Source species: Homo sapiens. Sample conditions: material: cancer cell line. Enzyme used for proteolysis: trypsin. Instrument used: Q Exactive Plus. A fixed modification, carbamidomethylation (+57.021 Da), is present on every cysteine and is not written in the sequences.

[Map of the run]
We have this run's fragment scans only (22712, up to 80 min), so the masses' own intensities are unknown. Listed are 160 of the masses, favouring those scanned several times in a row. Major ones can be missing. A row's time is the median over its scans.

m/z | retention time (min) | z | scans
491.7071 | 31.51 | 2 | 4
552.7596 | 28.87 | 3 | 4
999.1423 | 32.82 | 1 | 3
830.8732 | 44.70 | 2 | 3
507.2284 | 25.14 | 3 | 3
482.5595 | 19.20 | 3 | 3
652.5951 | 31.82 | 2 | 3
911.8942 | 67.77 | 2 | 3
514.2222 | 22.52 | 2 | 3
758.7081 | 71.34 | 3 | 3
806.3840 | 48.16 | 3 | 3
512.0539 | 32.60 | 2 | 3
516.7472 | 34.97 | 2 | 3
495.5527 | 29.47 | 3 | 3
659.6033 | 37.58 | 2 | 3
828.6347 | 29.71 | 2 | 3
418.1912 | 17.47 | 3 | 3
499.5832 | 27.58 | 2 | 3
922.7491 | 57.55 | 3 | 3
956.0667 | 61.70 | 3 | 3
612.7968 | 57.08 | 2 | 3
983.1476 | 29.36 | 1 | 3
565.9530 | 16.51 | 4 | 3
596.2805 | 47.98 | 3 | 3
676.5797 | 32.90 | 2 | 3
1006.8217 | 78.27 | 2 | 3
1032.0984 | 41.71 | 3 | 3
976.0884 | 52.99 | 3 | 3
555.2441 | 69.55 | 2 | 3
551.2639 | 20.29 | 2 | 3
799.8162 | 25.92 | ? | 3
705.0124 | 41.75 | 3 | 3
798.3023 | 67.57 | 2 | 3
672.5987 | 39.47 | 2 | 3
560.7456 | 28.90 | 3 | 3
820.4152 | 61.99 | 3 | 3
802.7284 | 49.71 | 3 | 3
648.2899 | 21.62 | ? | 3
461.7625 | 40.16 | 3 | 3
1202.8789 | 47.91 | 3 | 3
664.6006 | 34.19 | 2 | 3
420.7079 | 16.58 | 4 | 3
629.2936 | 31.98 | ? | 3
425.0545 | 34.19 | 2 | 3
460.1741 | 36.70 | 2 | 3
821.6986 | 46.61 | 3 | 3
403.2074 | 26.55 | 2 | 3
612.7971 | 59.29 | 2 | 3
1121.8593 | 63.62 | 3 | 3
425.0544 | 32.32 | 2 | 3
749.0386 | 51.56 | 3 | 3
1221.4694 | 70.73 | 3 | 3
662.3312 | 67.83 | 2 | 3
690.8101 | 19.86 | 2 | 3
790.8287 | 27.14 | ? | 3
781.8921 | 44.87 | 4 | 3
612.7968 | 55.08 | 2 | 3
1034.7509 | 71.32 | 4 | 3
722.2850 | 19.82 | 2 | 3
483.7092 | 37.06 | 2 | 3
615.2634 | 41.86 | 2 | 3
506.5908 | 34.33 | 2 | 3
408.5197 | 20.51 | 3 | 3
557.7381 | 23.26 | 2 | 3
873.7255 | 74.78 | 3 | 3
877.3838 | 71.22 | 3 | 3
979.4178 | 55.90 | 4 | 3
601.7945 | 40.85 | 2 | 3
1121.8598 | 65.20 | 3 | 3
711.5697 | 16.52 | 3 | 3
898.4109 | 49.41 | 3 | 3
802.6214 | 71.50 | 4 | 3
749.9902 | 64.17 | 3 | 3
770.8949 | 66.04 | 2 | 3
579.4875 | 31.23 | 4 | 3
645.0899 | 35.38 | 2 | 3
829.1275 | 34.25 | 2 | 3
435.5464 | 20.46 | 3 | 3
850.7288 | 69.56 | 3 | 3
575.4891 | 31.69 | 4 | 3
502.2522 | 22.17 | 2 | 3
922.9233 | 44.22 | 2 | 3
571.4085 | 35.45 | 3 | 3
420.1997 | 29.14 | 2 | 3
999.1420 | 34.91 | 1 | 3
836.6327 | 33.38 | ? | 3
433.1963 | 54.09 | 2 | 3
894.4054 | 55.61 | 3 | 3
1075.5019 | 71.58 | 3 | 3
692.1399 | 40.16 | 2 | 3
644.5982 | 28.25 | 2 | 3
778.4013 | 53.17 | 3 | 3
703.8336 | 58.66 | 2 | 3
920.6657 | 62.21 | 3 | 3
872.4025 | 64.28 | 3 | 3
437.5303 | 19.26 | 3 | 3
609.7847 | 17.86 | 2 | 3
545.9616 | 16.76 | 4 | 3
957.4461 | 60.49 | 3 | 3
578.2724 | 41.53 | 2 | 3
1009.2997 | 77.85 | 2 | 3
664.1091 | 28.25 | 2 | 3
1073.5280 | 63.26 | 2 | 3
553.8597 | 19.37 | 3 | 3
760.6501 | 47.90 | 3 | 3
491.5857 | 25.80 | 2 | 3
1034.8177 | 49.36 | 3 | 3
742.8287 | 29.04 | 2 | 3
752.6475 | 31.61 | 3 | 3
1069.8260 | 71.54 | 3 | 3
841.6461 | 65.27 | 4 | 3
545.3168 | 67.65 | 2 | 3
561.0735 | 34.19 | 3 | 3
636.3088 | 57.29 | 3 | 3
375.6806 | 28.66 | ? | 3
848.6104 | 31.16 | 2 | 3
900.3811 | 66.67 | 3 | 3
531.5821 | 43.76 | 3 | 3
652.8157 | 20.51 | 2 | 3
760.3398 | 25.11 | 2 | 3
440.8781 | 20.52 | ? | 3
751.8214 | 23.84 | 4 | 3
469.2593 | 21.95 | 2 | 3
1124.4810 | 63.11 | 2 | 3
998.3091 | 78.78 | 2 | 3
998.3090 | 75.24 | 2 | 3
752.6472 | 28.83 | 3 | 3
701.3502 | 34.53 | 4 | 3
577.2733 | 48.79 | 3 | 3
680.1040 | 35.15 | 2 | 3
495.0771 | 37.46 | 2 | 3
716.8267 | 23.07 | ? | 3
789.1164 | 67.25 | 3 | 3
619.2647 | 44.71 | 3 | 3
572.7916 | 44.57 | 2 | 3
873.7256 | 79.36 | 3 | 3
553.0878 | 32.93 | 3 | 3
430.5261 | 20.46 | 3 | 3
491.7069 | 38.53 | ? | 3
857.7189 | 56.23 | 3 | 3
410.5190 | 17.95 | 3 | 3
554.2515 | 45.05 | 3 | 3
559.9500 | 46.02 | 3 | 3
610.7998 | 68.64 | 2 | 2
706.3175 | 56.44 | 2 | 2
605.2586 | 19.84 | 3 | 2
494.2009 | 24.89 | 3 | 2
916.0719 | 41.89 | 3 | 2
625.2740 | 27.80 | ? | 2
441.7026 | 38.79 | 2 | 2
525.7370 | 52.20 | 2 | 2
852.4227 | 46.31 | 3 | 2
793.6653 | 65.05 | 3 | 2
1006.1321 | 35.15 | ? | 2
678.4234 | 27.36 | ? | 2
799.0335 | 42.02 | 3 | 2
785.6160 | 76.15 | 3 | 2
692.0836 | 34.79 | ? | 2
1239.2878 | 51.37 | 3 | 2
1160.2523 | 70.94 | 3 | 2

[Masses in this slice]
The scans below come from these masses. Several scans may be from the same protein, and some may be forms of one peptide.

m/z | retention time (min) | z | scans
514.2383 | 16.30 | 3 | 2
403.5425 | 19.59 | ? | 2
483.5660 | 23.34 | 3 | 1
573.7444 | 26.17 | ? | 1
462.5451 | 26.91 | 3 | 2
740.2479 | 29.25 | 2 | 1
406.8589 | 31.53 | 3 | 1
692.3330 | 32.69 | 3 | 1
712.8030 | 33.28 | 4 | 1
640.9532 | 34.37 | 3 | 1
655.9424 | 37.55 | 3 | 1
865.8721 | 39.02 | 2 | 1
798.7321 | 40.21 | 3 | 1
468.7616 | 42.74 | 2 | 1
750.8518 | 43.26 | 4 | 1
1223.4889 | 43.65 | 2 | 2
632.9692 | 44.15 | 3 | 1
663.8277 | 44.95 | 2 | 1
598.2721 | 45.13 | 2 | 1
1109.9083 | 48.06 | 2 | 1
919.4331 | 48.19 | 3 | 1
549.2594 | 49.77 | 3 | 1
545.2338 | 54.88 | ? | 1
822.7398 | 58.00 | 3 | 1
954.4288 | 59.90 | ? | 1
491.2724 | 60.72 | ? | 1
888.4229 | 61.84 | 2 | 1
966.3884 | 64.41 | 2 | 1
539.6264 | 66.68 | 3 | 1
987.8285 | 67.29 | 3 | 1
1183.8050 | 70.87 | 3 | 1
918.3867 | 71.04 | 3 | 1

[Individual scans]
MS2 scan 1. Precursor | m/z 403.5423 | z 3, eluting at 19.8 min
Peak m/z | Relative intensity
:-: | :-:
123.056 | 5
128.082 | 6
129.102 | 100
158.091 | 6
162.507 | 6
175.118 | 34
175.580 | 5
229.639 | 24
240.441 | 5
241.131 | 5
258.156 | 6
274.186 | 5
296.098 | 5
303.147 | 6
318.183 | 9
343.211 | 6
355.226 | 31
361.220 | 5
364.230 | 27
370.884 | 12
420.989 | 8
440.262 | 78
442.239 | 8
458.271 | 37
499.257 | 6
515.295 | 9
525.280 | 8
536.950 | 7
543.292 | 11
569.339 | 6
Peptide: RTPST(ph)KPSVR
How sure: likely, 75%
Could also be: RTPS(ph)TKPSVR - unlikely, 15%; RT(ph)PSTKPSVR - unlikely, 5%
The fragments leave the site open.
Peak identities, assuming the first: y4-H2O = 440.262 | y4 = 458.271 | y1 = 175.118 | y4^2 = 229.639 | precursor-H3PO4^3 = 370.884 | b5-H3PO4 = 525.280 | b4 = 442.239 | b2 = 258.156 | y1-NH3 = 158.091 | y3-H2O = 343.211 | y5-NH3 = 569.339 | b2-NH3 = 241.131 | y3 = 361.220 | y2 = 274.186

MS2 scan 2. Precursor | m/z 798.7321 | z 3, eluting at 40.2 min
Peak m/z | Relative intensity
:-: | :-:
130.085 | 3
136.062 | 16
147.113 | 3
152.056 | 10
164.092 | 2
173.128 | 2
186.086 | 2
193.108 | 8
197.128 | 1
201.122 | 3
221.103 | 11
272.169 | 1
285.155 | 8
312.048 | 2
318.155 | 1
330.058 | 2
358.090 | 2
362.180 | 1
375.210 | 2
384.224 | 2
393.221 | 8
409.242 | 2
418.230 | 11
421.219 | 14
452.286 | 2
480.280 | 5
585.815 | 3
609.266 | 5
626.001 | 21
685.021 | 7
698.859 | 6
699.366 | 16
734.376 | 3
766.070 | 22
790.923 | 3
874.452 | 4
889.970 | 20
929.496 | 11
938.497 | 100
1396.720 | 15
Peptide: SLT(ph)HPPTIAPEGSRPQGGLPSSK
How sure: possible, 60%
Could also be: S(ph)LTHPPTIAPEGSRPQGGLPSSK - unlikely, 30%
The fragments leave the site open.
Peak identities, assuming the first: y19^2 = 938.497 | precursor-H3PO4^3 = 766.070 | y18^2 = 889.970 | y14 = 1396.720 | b4-H3PO4 = 421.219 | y4 = 418.230 | y19-H2O^2 = 929.496 | y14^2 = 698.859 | internal PPTIA = 480.280 | y15^2 = 734.376 | b2 = 201.122 | y1-NH3 = 130.085 | y12^2 = 585.815 | y1 = 147.113 | y16^2 = 790.923 | internal QG = 186.086 | internal PPTI = 409.242 | a2 = 173.128

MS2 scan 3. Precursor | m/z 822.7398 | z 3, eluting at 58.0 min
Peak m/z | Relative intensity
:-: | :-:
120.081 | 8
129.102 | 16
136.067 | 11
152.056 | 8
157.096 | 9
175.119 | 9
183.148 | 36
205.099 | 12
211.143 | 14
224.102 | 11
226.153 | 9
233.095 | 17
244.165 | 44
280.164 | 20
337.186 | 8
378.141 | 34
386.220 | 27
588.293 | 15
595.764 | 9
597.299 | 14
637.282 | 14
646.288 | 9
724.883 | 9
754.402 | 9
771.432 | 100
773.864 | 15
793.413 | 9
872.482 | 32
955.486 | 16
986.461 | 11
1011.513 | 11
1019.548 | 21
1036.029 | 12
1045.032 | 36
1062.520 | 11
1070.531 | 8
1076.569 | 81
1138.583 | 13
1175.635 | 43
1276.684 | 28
Peptide: PIS(ph)PGLSYASHTVGFTPPTSLTR
How sure: probable, 90%
Peak identities: y7 = 771.432 | y10 = 1076.569 | y11 = 1175.635 | a2 = 183.148 | y20^2 = 1045.032 | b3 = 378.141 | y8 = 872.482 | y12 = 1276.684 | y7^2 = 386.220 | y9 = 1019.548 | b3-H3PO4 = 280.164 | internal VG-CO = 129.102 | b10-H3PO4 = 955.486 | b12-H3PO4^2 = 597.299 | b12-H2O^2 = 637.282 | b2 = 211.143 | y20-H2O^2 = 1036.029 | y7-NH3 = 754.402 | internal VG = 157.096 | y1 = 175.119 | b11^2 = 595.764 | b12^2 = 646.288 | immonium F = 120.081

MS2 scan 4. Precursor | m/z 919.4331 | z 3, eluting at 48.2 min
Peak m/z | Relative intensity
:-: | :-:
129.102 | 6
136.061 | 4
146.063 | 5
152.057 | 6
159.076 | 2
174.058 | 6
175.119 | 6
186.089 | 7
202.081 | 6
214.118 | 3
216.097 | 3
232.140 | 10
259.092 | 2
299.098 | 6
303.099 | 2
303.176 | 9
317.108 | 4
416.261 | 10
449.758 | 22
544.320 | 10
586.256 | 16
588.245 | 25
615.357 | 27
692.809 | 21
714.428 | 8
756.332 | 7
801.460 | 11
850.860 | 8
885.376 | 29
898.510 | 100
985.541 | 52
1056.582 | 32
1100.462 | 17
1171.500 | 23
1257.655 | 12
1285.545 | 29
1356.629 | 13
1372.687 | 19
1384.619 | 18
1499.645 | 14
Peptide: (ac)-MEERPAETNANVDNSASPSVAQLAGR
How sure: confident, 99%
Peak identities: y9 = 898.510 | y10 = 985.541 | y11 = 1056.582 | b11 = 1285.545 | b7 = 885.376 | y6 = 615.357 | b4 = 588.245 | b10 = 1171.500 | y9^2 = 449.758 | b12^2 = 692.809 | y14 = 1372.687 | b12 = 1384.619 | b9 = 1100.462 | b10^2 = 586.256 | b13 = 1499.645 | a12 = 1356.629 | y13 = 1257.655 | y8 = 801.460 | y4 = 416.261 | y2 = 232.140 | y5 = 544.320 | y3 = 303.176 | b15^2 = 850.860 | y7 = 714.428 | b6 = 756.332 | internal DNS-H2O = 299.098 | internal NS = 202.081 | y1 = 175.119 | b1 = 174.058 | a1 = 146.063 | internal DNS = 317.108 | internal TN = 216.097 | internal NV = 214.118 | internal SA = 159.076 | b2 = 303.099 | internal EE = 259.092

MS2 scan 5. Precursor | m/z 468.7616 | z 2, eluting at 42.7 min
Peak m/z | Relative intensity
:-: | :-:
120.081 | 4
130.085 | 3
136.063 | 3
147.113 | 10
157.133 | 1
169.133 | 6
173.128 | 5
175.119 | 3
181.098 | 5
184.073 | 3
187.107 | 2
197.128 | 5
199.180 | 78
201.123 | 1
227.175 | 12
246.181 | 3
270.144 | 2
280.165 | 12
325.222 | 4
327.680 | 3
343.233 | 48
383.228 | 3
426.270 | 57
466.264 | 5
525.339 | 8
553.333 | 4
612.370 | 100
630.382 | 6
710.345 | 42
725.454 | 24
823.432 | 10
Peptide: IISVT(ph)PVK
How sure: confident, 98%
Peak identities: y6-H3PO4 = 612.370 | a2 = 199.180 | y4-H3PO4 = 426.270 | y3 = 343.233 | y6 = 710.345 | y7-H3PO4 = 725.454 | b2 = 227.175 | y7 = 823.432 | y1 = 147.113 | y5-H3PO4 = 525.339 | internal PV-CO = 169.133 | internal PV = 197.128 | internal IS-CO = 173.128 | y3-H2O = 325.222 | y2 = 246.181 | y1-NH3 = 130.085 | internal SV = 187.107 | internal IS = 201.123

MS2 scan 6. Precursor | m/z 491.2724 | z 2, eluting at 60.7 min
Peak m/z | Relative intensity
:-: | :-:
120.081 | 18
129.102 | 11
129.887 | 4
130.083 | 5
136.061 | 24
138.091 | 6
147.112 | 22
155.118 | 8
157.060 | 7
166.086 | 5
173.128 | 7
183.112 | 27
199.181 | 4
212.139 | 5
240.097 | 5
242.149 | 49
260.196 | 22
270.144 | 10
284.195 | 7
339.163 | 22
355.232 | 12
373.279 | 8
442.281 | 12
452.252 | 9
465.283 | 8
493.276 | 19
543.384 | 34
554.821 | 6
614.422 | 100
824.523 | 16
Peptide: SS(ph)IAGLLLK
How sure: possible, 55%
Could also be: S(ph)SIAGLLLK - possible, 45%
The fragments leave the site open.
Peak identities, assuming the first: y6 = 614.422 | internal IAG = 242.149 | y5 = 543.384 | y1 = 147.112 | y2 = 260.196 | precursor-H3PO4^2 = 442.281 | internal IAGL = 355.232 | y1-H2O = 129.102 | b3-H3PO4 = 270.144 | y3 = 373.279 | internal GLL = 284.195 | b2-H3PO4 = 157.060

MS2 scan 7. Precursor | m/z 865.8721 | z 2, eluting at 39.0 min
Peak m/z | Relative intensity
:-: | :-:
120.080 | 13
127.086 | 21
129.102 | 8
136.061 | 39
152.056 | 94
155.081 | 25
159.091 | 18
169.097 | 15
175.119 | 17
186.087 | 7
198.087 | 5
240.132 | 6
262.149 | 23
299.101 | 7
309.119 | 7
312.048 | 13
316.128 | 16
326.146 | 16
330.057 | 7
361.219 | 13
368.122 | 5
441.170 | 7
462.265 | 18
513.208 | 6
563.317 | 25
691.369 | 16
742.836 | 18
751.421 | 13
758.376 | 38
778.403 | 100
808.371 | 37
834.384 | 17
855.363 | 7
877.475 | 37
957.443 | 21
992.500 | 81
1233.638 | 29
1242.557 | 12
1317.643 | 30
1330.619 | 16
Peptide: WES(ph)QQDVSQTTVSR
How sure: confident, 99%
Peak identities: y7 = 778.403 | y9 = 992.500 | y8 = 877.475 | y12-H3PO4 = 1317.643 | y5 = 563.317 | y2 = 262.149 | y4 = 462.265 | immonium W = 159.091 | y1 = 175.119 | y6 = 691.369 | b2 = 316.128 | y3 = 361.219 | b7-H3PO4 = 855.363 | b4-H3PO4 = 513.208

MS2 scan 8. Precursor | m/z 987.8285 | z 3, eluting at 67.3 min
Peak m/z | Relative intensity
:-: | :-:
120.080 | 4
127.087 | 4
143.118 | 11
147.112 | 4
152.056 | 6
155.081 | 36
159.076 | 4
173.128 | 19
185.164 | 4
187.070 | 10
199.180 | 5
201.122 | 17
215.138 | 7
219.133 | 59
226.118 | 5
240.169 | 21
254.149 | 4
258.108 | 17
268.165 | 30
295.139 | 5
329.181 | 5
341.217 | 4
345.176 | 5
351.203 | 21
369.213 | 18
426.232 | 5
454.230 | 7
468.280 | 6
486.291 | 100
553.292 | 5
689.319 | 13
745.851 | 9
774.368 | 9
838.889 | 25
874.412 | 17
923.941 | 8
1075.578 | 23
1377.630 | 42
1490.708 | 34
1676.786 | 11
Peptide: ILTVEDHYYEGGIGEAVSSAVVGEPGITV
How sure: probable, 90%
Peak identities: y5 = 486.291 | y2 = 219.133 | b12 = 1377.630 | internal PG = 155.081 | b13 = 1490.708 | internal PGI = 268.165 | b15^2 = 838.889 | internal PGIT = 369.213 | y2-H2O = 201.122 | b16^2 = 874.412 | internal GEA = 258.108 | b12^2 = 689.319 | b15 = 1676.786 | internal EG = 187.070 | b14^2 = 774.368 | b13^2 = 745.851 | b17^2 = 923.941 | internal LT = 215.138 | y5-H2O = 468.280 | a2 = 199.180 | internal AVSS = 345.176 | internal PG-CO = 127.087 | internal SA = 159.076

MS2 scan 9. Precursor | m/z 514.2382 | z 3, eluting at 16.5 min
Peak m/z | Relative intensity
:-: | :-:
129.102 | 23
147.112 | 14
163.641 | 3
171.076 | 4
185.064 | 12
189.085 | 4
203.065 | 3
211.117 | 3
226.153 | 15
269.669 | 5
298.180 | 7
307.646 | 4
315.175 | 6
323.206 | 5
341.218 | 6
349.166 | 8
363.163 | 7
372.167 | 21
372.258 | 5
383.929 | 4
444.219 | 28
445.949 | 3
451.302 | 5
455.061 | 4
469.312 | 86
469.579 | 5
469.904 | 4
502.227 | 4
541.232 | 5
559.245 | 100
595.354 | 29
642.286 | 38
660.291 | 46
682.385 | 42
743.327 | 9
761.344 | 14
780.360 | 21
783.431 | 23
Peptide: RASEDTTSGS(ph)PPKK
How sure: confident, 99%
Peak identities: b5 = 559.245 | y4 = 469.312 | b6 = 660.291 | y7-H3PO4 = 682.385 | b6-H2O = 642.286 | y6-H3PO4 = 595.354 | b4 = 444.219 | y8-H3PO4 = 783.431 | y1-H2O = 129.102 | y7 = 780.360 | b7-H2O^2 = 372.167 | internal PK = 226.153 | y1 = 147.112 | b7 = 761.344 | b7-H2O = 743.327 | y6-H3PO4^2 = 298.180 | b3 = 315.175 | internal PPK = 323.206 | b5-H2O = 541.232 | y5-H3PO4^2 = 269.669 | y4-H2O = 451.302 | y3 = 372.258 | internal TS = 189.085 | internal TS-H2O = 171.076 | b2-NH3 = 211.117

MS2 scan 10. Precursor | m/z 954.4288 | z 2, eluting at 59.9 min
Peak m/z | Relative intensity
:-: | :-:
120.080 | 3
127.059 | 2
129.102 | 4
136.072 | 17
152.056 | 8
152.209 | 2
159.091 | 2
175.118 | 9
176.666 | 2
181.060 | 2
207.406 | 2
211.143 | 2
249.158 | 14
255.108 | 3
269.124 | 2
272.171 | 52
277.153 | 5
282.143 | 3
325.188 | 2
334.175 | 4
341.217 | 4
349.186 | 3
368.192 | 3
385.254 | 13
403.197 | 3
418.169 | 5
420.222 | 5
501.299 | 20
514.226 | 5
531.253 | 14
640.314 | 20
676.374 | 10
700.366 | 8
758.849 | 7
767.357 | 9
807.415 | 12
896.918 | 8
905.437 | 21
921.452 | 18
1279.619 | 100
Peptide: IYGS(ph)QPNFNMQYIPR
How sure: confident, 99%
Peak identities: y10 = 1279.619 | y2 = 272.171 | precursor-H3PO4^2 = 905.437 | y10^2 = 640.314 | y7 = 921.452 | a2 = 249.158 | b5-H3PO4 = 531.253 | y3 = 385.254 | y6 = 807.415 | y5 = 676.374 | y1 = 175.118 | y13-H3PO4^2 = 767.357 | b2 = 277.153 | b3 = 334.175 | immonium F = 120.080 | b4-H3PO4 = 403.197 | internal IP = 211.143

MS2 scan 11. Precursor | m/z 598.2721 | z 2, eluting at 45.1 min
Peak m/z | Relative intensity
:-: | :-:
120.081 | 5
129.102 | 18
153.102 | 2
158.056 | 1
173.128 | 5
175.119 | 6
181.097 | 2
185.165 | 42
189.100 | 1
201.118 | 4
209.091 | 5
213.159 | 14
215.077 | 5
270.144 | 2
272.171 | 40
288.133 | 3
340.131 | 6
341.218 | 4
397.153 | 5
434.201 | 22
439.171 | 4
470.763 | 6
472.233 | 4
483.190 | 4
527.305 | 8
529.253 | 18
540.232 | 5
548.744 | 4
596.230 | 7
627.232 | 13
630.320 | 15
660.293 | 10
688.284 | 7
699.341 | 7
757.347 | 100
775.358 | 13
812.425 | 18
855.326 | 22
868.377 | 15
Peptide: VIQPMGMS(ph)PR
How sure: confident, 99%
Peak identities: y7-H3PO4 = 757.347 | a2 = 185.165 | y2 = 272.171 | y7 = 855.326 | y5-H3PO4 = 529.253 | b2 = 213.159 | y5 = 627.232 | y6-H3PO4 = 660.293 | y1 = 175.119 | y8-H2O^2 = 483.190 | b3 = 341.218 | y4-H3PO4 = 472.233 | y3 = 439.171 | y9^2 = 548.744

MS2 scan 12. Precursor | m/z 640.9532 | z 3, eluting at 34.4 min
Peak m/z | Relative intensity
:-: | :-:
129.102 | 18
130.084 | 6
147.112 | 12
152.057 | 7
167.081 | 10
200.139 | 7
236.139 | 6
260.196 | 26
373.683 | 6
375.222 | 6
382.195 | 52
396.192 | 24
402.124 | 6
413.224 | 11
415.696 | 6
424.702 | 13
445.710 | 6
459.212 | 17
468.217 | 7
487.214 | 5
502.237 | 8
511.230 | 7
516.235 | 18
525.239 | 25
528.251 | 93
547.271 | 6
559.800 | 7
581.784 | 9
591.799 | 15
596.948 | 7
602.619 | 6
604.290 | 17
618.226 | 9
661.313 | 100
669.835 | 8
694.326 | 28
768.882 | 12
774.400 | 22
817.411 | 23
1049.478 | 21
Peptide: RQQDPS(ph)PGSNLGGGDDLK
How sure: confident, 98%
Peak identities: y7 = 661.313 | b4 = 528.251 | b6-H3PO4 = 694.326 | y2 = 260.196 | b10-H3PO4^2 = 525.239 | y8 = 774.400 | b10-H3PO4 = 1049.478 | y1-H2O = 129.102 | y6 = 604.290 | b8-H3PO4^2 = 424.702 | y1 = 147.112 | b3 = 413.224 | b11-H3PO4^2 = 581.784 | b4-NH3 = 511.230 | b9-H3PO4^2 = 468.217 | y5 = 547.271 | y1-NH3 = 130.084 | y3 = 375.222

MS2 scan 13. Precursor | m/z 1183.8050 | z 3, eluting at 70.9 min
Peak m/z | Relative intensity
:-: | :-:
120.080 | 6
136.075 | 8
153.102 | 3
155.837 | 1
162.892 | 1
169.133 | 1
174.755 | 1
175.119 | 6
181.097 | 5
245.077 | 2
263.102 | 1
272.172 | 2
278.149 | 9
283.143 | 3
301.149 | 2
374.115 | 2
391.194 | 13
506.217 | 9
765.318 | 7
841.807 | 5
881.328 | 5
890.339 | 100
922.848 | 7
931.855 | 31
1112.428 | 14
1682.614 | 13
Peptide: YFDEEFTAQMITIT(ph)PPDQDDSMECVDSER
How sure: likely, 75%
Could also be: YFDEEFT(ph)AQMITITPPDQDDSMECVDSER - unlikely, 10%; YFDEEFTAQMIT(ph)ITPPDQDDSMECVDSER - unlikely, 5%
The fragments leave the site open.
Peak identities, assuming the first: y15^2 = 890.339 | y16-H3PO4^2 = 931.855 | y9 = 1112.428 | y14 = 1682.614 | y3 = 391.194 | y4 = 506.217 | immonium Y = 136.075 | y6 = 765.318 | immonium F = 120.080 | y1 = 175.119 | y15-H2O^2 = 881.328 | y14^2 = 841.807 | a2 = 283.143 | internal DE = 245.077 | internal DEE = 374.115 | internal TAQ = 301.149 | internal FD = 263.102

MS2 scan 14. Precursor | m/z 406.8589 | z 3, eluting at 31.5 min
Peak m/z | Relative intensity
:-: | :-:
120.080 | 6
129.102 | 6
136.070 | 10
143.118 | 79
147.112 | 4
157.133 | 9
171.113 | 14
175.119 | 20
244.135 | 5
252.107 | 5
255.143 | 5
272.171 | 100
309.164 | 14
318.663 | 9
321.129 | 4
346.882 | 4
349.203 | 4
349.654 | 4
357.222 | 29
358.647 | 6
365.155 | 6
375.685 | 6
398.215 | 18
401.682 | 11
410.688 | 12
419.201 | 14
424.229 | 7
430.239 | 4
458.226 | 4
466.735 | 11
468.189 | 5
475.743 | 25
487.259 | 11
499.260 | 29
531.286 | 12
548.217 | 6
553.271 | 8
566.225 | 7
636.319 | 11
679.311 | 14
Peptide: GLLSNHTGS(ph)PR
How sure: confident, 98%
Peak identities: y2 = 272.171 | a2 = 143.118 | y5-H3PO4 = 499.260 | y9-H3PO4^2 = 475.743 | y1 = 175.119 | y4-H3PO4 = 398.215 | b2 = 171.113 | y8-H3PO4^2 = 419.201 | y6-H3PO4 = 636.319 | y6-H3PO4^2 = 318.663 | y7-H3PO4^2 = 375.685 | y6-H2O^2 = 358.647 | y8^2 = 468.189 | internal NH = 252.107 | y2-NH3 = 255.143

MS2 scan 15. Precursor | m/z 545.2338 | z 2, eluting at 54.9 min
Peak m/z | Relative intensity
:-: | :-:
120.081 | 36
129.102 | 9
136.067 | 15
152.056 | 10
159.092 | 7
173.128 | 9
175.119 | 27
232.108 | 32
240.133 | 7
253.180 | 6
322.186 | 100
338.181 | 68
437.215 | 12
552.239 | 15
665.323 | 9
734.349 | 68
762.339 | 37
Peptide: GSLS(ph)LDDFR
How sure: confident, 98%
Peak identities: y2 = 322.186 | y6-H3PO4 = 734.349 | immonium F = 120.081 | y1 = 175.119 | y4 = 552.239 | y3 = 437.215 | y5 = 665.323 | b3-H2O = 240.133

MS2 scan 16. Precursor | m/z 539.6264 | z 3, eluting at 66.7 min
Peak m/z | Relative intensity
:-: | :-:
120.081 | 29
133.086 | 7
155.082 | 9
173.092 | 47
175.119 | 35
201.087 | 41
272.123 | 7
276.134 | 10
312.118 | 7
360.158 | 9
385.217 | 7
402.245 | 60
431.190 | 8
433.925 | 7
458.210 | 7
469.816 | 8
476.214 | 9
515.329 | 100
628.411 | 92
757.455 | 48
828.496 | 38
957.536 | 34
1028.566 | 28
Peptide: AEAGFLAEAELLNLR
How sure: confident, 99%
Peak identities: y4 = 515.329 | y5 = 628.411 | y3 = 402.245 | y6 = 757.455 | a2 = 173.092 | b2 = 201.087 | y7 = 828.496 | y1 = 175.119 | y8 = 957.536 | immonium F = 120.081 | y9 = 1028.566 | internal AGF = 276.134 | b5 = 476.214 | y3-NH3 = 385.217 | b3 = 272.123

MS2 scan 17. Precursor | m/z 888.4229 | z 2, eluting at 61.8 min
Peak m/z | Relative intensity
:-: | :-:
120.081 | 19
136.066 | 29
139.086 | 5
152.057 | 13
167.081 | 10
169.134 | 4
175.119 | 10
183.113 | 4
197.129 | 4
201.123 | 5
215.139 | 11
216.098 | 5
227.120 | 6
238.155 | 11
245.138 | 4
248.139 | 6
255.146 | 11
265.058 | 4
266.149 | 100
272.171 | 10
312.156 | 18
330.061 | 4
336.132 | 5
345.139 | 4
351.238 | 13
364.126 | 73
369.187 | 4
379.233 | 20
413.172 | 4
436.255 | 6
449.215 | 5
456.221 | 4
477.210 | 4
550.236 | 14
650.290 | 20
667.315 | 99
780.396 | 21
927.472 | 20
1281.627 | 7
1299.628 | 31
Peptide: S(ph)PVIGSEVFLPNSNHV
How sure: confident, 99%
Peak identities: b3-H3PO4 = 266.149 | y6 = 667.315 | b3 = 364.126 | y12 = 1299.628 | y7 = 780.396 | y8 = 927.472 | y6-NH3 = 650.290 | b4-H3PO4 = 379.233 | immonium F = 120.081 | internal PNSNH = 550.236 | y2 = 255.146 | b2-H3PO4 = 167.081 | y12-H2O = 1281.627 | b5-H3PO4 = 436.255 | a3 = 336.132 | a4 = 449.215 | b4 = 477.210 | y4 = 456.221 | y3 = 369.187 | internal PV = 197.129 | b2 = 265.058 | internal PV-CO = 169.134

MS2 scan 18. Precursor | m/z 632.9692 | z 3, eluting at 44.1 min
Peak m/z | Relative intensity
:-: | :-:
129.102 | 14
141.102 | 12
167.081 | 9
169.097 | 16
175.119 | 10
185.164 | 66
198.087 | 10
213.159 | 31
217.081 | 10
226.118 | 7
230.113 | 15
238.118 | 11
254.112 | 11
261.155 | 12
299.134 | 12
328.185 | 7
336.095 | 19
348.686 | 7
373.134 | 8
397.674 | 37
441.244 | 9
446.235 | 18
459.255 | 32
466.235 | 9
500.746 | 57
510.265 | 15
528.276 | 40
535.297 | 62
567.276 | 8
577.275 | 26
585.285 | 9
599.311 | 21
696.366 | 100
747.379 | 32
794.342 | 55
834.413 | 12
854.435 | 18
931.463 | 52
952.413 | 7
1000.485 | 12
Peptide: VLDTSSLTQSAPAS(ph)PTNK
How sure: probable, 90%
Peak identities: y7-H3PO4 = 696.366 | a2 = 185.164 | y7 = 794.342 | y5-H3PO4 = 528.276 | y7^2 = 397.674 | y4 = 459.255 | b2 = 213.159 | y6-H3PO4 = 599.311 | internal PAS(ph) = 336.095 | y9-H3PO4 = 854.435 | internal AP = 169.097 | internal TQ = 230.113 | y1-H2O = 129.102 | internal AP-CO = 141.102 | y2 = 261.155 | internal DT = 217.081 | b6-H2O = 585.285 | y4-H2O = 441.244 | b3 = 328.185 | y7-H3PO4^2 = 348.686 | y9 = 952.413

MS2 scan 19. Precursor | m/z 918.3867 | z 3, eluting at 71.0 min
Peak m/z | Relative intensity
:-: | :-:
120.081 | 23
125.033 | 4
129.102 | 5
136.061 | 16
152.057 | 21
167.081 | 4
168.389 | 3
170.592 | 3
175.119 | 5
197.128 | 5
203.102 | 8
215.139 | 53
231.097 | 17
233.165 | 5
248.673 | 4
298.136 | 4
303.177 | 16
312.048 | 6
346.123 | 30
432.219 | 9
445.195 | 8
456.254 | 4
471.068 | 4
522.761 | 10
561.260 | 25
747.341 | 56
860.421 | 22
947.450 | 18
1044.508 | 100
Peptide: TEDVMFISDNES(ph)FNPSLWEEQR
How sure: likely, 70%
Could also be: TEDVMFIS(ph)DNESFNPSLWEEQR - unlikely, 30%
The fragments leave the site open.
Peak identities, assuming the first: y8 = 1044.508 | y5 = 747.341 | b3 = 346.123 | y4 = 561.260 | immonium F = 120.081 | y6 = 860.421 | y7 = 947.450 | b2 = 231.097 | y2 = 303.177 | y8^2 = 522.761 | y3 = 432.219 | a2 = 203.102 | b4 = 445.195 | y1 = 175.119

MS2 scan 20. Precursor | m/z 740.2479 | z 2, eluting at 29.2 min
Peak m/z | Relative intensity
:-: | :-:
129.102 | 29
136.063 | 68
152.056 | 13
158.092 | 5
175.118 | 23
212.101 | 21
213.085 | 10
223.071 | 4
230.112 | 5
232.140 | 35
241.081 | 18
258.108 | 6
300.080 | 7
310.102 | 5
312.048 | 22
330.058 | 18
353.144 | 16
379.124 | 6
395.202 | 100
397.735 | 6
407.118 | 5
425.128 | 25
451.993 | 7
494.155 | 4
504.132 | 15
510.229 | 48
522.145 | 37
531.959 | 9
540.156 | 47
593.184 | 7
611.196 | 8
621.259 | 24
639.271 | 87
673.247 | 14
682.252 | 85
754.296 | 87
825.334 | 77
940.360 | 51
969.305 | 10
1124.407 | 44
Peptide: QES(ph)DDADEDYGR
How sure: confident, 99%
Peak identities: y3 = 395.202 | y5 = 639.271 | y6 = 754.296 | y7 = 825.334 | y8 = 940.360 | y4 = 510.229 | y10-H3PO4 = 1124.407 | y2 = 232.140 | y5-H2O = 621.259 | y1 = 175.118 | b2-NH3 = 241.081 | b2 = 258.108 | a2 = 230.112 | y1-NH3 = 158.092

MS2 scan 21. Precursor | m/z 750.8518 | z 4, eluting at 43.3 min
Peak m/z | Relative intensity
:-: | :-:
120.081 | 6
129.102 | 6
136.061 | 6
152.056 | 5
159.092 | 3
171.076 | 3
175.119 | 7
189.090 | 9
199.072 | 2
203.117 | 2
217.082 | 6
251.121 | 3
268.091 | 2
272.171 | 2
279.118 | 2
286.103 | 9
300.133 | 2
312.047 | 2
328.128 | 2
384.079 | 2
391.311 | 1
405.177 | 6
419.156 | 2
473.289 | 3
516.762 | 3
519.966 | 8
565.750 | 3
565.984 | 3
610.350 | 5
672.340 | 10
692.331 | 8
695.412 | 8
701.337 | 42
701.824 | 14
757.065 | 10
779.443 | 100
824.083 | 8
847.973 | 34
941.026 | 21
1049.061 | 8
Peptide: unidentified

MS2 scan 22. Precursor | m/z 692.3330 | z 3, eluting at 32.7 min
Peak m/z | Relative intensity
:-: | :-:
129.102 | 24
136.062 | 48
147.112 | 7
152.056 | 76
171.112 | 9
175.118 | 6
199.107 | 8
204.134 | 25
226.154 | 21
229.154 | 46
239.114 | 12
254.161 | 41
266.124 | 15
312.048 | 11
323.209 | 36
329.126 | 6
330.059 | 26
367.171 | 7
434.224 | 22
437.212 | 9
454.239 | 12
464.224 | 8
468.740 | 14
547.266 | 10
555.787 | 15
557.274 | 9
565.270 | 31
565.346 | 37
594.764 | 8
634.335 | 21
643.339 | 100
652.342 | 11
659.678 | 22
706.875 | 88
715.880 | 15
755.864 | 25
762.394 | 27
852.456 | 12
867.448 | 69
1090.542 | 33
Peptide: TPTHQPPKPGS(ph)PGRPACPL
How sure: probable, 90%
Peak identities: y14-H3PO4^2 = 706.875 | y8 = 867.448 | y2 = 229.154 | internal RP = 254.161 | internal PPK = 323.209 | y11-H3PO4 = 1090.542 | b5 = 565.270 | y14^2 = 755.864 | y8^2 = 434.224 | precursor-H3PO4^3 = 659.678 | internal PK = 226.154 | internal HQ = 266.124 | b11-H3PO4^2 = 555.787 | y9-H3PO4^2 = 468.740 | internal TH = 239.114 | b5-H2O = 547.266 | a2 = 171.112 | b4 = 437.212 | y5 = 557.274 | b2 = 199.107 | y11^2 = 594.764 | internal PTHQ = 464.224 | internal THQ = 367.171 | internal PAC = 329.126

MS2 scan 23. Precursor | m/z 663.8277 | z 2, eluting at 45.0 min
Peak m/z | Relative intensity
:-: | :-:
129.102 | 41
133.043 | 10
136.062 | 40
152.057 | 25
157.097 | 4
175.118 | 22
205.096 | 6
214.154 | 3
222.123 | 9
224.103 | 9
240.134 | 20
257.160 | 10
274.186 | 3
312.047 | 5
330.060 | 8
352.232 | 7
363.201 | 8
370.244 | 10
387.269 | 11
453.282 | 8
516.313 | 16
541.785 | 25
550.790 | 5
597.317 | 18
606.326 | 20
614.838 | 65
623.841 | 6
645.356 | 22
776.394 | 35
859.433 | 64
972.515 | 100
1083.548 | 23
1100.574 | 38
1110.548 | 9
Peptide: KQIT(ph)MEELVR
How sure: confident, 99%
Peak identities: y8-H3PO4 = 972.515 | precursor-H3PO4^2 = 614.838 | y7-H3PO4 = 859.433 | y9-H3PO4 = 1100.574 | y6 = 776.394 | y1 = 175.118 | y5 = 645.356 | b2-NH3 = 240.134 | y4 = 516.313 | y3 = 387.269 | b3 = 370.244 | b2 = 257.160 | b4-H3PO4 = 453.282 | b3-H2O = 352.232 | y9-H3PO4^2 = 550.790 | y2 = 274.186

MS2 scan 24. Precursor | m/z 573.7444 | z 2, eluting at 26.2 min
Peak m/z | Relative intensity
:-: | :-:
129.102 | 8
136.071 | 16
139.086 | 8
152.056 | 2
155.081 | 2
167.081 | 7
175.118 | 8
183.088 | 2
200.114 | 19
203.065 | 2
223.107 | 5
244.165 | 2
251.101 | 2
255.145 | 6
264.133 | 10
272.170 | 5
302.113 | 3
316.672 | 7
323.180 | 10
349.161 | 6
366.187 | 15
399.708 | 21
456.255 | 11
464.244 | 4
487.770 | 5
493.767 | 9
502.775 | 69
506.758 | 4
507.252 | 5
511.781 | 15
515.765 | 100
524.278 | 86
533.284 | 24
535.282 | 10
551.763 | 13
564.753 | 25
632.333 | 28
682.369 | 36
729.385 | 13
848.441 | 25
Peptide: YSS(ph)PPASTTR
How sure: confident, 99%
Peak identities: y6 = 632.333 | y8-H3PO4^2 = 399.708 | y7 = 729.385 | y5 = 535.282 | y1 = 175.118 | y6^2 = 316.672 | a2 = 223.107 | y4 = 464.244 | b2 = 251.101

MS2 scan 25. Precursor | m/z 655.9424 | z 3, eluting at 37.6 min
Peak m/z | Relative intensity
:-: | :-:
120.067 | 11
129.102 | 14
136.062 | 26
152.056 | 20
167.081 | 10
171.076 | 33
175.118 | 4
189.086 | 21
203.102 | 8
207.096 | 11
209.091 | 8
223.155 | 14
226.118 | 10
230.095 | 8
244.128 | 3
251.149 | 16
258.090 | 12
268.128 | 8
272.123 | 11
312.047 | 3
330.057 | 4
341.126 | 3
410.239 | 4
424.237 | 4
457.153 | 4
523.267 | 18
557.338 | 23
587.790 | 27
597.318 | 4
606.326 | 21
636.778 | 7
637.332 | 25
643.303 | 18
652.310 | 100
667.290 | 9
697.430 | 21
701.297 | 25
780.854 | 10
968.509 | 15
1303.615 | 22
Peptide: HIKEEPLS(ph)EEEPCTST
How sure: confident, 99%
Peak identities: b11-H3PO4^2 = 652.310 | b10-H3PO4^2 = 587.790 | b11^2 = 701.297 | b5 = 637.332 | b11-H3PO4 = 1303.615 | y2-H2O = 189.086 | b9-H3PO4^2 = 523.267 | b2 = 251.149 | a2 = 223.155 | internal PC = 258.090 | y2 = 207.096 | y1 = 120.067 | b13-H3PO4^2 = 780.854 | internal PC-CO = 230.095 | b10^2 = 636.778 | b7^2 = 424.237

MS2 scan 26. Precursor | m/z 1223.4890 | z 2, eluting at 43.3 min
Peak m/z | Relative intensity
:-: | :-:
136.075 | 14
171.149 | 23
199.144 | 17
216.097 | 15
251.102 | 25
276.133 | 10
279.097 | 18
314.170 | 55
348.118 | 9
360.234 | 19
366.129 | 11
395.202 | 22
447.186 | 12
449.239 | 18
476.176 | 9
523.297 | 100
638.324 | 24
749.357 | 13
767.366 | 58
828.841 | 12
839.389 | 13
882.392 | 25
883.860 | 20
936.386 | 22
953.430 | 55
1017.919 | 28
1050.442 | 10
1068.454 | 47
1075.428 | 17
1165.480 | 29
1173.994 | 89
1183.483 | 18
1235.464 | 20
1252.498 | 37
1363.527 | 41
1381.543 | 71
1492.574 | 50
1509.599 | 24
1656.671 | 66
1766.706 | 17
Peptide: unassigned

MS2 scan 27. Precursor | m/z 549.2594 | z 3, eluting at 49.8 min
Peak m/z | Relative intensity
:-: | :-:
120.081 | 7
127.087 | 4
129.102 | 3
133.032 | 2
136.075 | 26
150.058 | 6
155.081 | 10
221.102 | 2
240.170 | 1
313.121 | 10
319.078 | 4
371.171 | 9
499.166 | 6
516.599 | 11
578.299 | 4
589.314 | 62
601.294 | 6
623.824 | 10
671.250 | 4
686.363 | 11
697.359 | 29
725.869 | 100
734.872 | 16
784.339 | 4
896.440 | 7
Peptide: no confident match

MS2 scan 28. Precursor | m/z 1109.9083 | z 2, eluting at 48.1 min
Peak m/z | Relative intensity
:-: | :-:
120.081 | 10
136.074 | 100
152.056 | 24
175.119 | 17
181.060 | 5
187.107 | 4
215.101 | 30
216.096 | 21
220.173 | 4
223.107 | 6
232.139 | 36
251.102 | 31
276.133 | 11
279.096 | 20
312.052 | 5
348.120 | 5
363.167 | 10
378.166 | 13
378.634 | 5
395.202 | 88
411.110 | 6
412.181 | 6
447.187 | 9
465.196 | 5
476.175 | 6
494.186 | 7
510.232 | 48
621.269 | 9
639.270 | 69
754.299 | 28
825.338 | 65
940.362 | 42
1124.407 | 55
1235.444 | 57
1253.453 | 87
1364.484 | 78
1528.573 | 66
Compared with scan 20, this peptide measures about 739.32 Da heavier. Recurring here: scan 20's y1, y2, y3, y4, y5, y6, y7 and y8.
Peptide: VDYSQFQES(ph)DDADEDYGR
How sure: confident, 99%
Peak identities: immonium Y = 136.074 | y3 = 395.202 | y11-H3PO4 = 1253.453 | y5 = 639.270 | y13-H3PO4 = 1528.573 | y7 = 825.338 | y10-H3PO4 = 1124.407 | y4 = 510.232 | y8 = 940.362 | y2 = 232.139 | internal YS = 251.102 | b2 = 215.101 | y6 = 754.299 | internal SQ = 216.096 | internal DY = 279.096 | y1 = 175.119 | b3 = 378.166 | internal QF = 276.133 | internal SQF = 363.167 | immonium F = 120.081 | b4-H2O = 447.187 | y5-H2O = 621.269 | internal DYSQ = 494.186 | internal YS-CO = 223.107 | b4 = 465.196 | a2 = 187.107

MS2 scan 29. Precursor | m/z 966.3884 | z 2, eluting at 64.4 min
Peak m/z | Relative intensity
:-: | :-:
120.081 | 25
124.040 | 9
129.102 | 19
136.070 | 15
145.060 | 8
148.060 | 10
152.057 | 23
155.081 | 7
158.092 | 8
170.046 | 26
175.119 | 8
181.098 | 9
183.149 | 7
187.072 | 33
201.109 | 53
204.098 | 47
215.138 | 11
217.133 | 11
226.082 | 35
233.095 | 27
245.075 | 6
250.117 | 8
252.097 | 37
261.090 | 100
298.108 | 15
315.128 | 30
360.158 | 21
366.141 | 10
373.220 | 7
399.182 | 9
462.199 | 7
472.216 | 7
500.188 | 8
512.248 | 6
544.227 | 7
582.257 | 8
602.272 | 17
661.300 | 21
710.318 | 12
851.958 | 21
Peptide: MEVGPFSTGQES(ph)PTAENA
How sure: likely, 80%
Peak identities: b2 = 261.090 | y2 = 204.098 | y2-NH3 = 187.072 | y3-H2O = 315.128 | a2 = 233.095 | immonium F = 120.081 | b3 = 360.158 | b6 = 661.300 | y6 = 602.272 | internal GP = 155.081

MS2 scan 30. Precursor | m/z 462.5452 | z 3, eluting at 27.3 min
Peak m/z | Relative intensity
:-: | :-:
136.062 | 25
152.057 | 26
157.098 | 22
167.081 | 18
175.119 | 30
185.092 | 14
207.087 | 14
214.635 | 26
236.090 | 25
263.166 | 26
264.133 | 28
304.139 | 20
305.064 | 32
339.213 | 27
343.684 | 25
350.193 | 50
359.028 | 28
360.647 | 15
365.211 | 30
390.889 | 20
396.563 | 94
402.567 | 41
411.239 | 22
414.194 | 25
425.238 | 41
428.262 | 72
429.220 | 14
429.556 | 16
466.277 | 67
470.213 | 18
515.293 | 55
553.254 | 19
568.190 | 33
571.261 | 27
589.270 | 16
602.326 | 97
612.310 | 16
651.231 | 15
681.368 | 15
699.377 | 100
Peptide: HS(ph)PPSTPSSPGVR
How sure: probable, 95%
Peak identities: y7 = 699.377 | y6 = 602.326 | y4 = 428.262 | y5 = 515.293 | y7^2 = 350.193 | b5-H2O = 568.190 | b2 = 305.064 | y1 = 175.119 | y4^2 = 214.635 | internal GV = 157.098 | y4-NH3 = 411.239 | b3-H3PO4 = 304.139 | internal PS-H2O = 167.081 | b6-H3PO4 = 589.270 | y7-H2O = 681.368 | b2-H3PO4 = 207.087 | internal PS = 185.092

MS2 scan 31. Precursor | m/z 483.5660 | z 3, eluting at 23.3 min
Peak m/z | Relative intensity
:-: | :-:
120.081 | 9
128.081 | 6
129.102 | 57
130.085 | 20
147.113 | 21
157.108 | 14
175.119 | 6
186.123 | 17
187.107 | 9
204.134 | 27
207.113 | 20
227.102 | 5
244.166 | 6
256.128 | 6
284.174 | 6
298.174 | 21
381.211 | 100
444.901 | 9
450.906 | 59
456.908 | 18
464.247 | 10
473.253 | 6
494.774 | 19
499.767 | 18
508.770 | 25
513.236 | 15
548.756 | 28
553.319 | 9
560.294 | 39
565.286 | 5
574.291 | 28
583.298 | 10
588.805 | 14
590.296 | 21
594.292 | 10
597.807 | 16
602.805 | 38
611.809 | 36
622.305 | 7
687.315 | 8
Peptide: RPAGGRPS(ph)PSAMGK
How sure: confident, 99%
Peak identities: b8-H3PO4^2 = 381.211 | precursor-H3PO4^3 = 450.906 | y1-H2O = 129.102 | b13-H3PO4^2 = 602.805 | b12-H3PO4^2 = 574.291 | b11-H2O^2 = 548.756 | y2 = 204.134 | b11-H3PO4^2 = 508.770 | y1 = 147.113 | b6^2 = 298.174 | y6 = 590.296 | y1-NH3 = 130.085 | y2-H2O = 186.123 | y13-H3PO4^2 = 597.807 | b10-H2O^2 = 513.236 | y2-NH3 = 187.107 | internal PSA = 256.128 | b10-H3PO4^2 = 473.253

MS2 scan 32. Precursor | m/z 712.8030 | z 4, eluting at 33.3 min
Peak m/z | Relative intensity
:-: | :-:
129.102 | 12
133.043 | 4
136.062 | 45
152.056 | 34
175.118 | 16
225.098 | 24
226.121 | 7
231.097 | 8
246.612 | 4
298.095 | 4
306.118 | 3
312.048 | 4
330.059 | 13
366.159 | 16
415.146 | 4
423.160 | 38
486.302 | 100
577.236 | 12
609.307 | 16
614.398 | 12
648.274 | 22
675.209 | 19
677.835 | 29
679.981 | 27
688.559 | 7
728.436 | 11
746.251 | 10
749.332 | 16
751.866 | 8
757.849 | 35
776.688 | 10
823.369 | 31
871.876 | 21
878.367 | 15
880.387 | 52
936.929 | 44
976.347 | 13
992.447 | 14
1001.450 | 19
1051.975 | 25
Peptide: HSES(ph)PGATELNMCHSNCQNKPTLR
How sure: probable, 95%
Peak identities: y4 = 486.302 | y14^2 = 880.387 | y15^2 = 936.929 | b4-H3PO4 = 423.160 | y12^2 = 757.849 | y13^2 = 823.369 | y11^2 = 677.835 | y17^2 = 1051.975 | b2 = 225.098 | b7-H3PO4 = 648.274 | y14-NH3^2 = 871.876 | b6 = 675.209 | y16^2 = 1001.450 | y1 = 175.118 | y10^2 = 609.307 | b9-H3PO4 = 878.367 | y16-H2O^2 = 992.447 | b9 = 976.347 | b6-H3PO4 = 577.236 | y5 = 614.398 | y6 = 728.436 | y20^3 = 776.688 | b7 = 746.251 | internal TE = 231.097 | internal CH = 298.095 | b8-H2O^2 = 415.146 | immonium C(cam) = 133.043

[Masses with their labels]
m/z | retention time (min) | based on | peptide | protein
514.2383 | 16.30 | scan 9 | RASEDTTSGS(ph)PPKK | API5
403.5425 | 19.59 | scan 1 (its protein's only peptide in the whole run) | RTPST(ph)KPSVR (site uncertain) | MTSS1 (rests on one peptide)
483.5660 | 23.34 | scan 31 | RPAGGRPS(ph)PSAMGK | LARP4B
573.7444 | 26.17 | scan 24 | YSS(ph)PPASTTR | RBL2
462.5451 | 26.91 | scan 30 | HS(ph)PPSTPSSPGVR | RCSD1
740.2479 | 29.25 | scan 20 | QES(ph)DDADEDYGR | NUCKS1
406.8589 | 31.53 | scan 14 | GLLSNHTGS(ph)PR | CHAF1A
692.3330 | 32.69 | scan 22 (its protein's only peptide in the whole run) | TPTHQPPKPGS(ph)PGRPACPL | CCDC97 (rests on one peptide)
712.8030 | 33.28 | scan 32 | HSES(ph)PGATELNMCHSNCQNKPTLR | MIS18BP1
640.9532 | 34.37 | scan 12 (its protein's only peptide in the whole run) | RQQDPS(ph)PGSNLGGGDDLK | CBFB (rests on one peptide)
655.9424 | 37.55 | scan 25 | HIKEEPLS(ph)EEEPCTST | NOP58
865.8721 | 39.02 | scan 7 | WES(ph)QQDVSQTTVSR | KIF13B
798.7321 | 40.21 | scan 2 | SLT(ph)HPPTIAPEGSRPQGGLPSSK (site uncertain) | SETX
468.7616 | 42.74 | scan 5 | IISVT(ph)PVK | PDS5A
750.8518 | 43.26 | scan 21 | unlabelled | -
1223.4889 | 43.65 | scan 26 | unlabelled | -
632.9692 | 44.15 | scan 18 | VLDTSSLTQSAPAS(ph)PTNK | RPTOR
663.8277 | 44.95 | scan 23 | KQIT(ph)MEELVR | PLEC
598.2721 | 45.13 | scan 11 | VIQPMGMS(ph)PR | RIC8A
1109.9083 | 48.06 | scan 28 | VDYSQFQES(ph)DDADEDYGR | NUCKS1
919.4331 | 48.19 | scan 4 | (ac)-MEERPAETNANVDNSASPSVAQLAGR | RCSD1
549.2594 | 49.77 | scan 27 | unlabelled | -
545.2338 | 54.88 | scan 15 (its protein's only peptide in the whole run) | GSLS(ph)LDDFR | SNX14 (rests on one peptide)
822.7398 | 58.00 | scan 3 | PIS(ph)PGLSYASHTVGFTPPTSLTR | CCDC6
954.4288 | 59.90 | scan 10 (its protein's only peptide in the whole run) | IYGS(ph)QPNFNMQYIPR | BMX (rests on one peptide)
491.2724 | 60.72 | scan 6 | SS(ph)IAGLLLK (site uncertain) | PLEC
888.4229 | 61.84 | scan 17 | S(ph)PVIGSEVFLPNSNHV | PML
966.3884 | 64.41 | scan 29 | MEVGPFSTGQES(ph)PTAENA (uncertain) | LAS1L, if the peptide is right
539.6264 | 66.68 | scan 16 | AEAGFLAEAELLNLR | TKT
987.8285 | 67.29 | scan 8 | ILTVEDHYYEGGIGEAVSSAVVGEPGITV | TKT
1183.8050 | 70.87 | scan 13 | YFDEEFTAQMITIT(ph)PPDQDDSMECVDSER (site uncertain) | AKT1
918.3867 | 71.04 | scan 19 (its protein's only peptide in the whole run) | TEDVMFISDNES(ph)FNPSLWEEQR (site uncertain) | ERBIN (rests on one peptide)

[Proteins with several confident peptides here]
- Scans 4 and 30: 2 peptides of CapZ-interacting protein (RCSD1, Q6JBY9). These scans cover residues 1-26 and 119-131 of its 416 residues.
- Scans 6 and 23: 2 peptides of Plectin (PLEC, Q15149). These scans cover residues 2833-2841 and 4027-4036 of its 4684 residues.
- Scans 8 and 16: 2 peptides of Transketolase (TKT, P29401). These scans cover residues 87-101 and 556-584 of its 623 residues.
- Scans 20 and 28: 2 peptides of Nuclear ubiquitous casein and cyclin-dependent kinase substrate 1 (NUCKS1, Q9H1E3). These scans cover residues 11-28 of its 243 residues.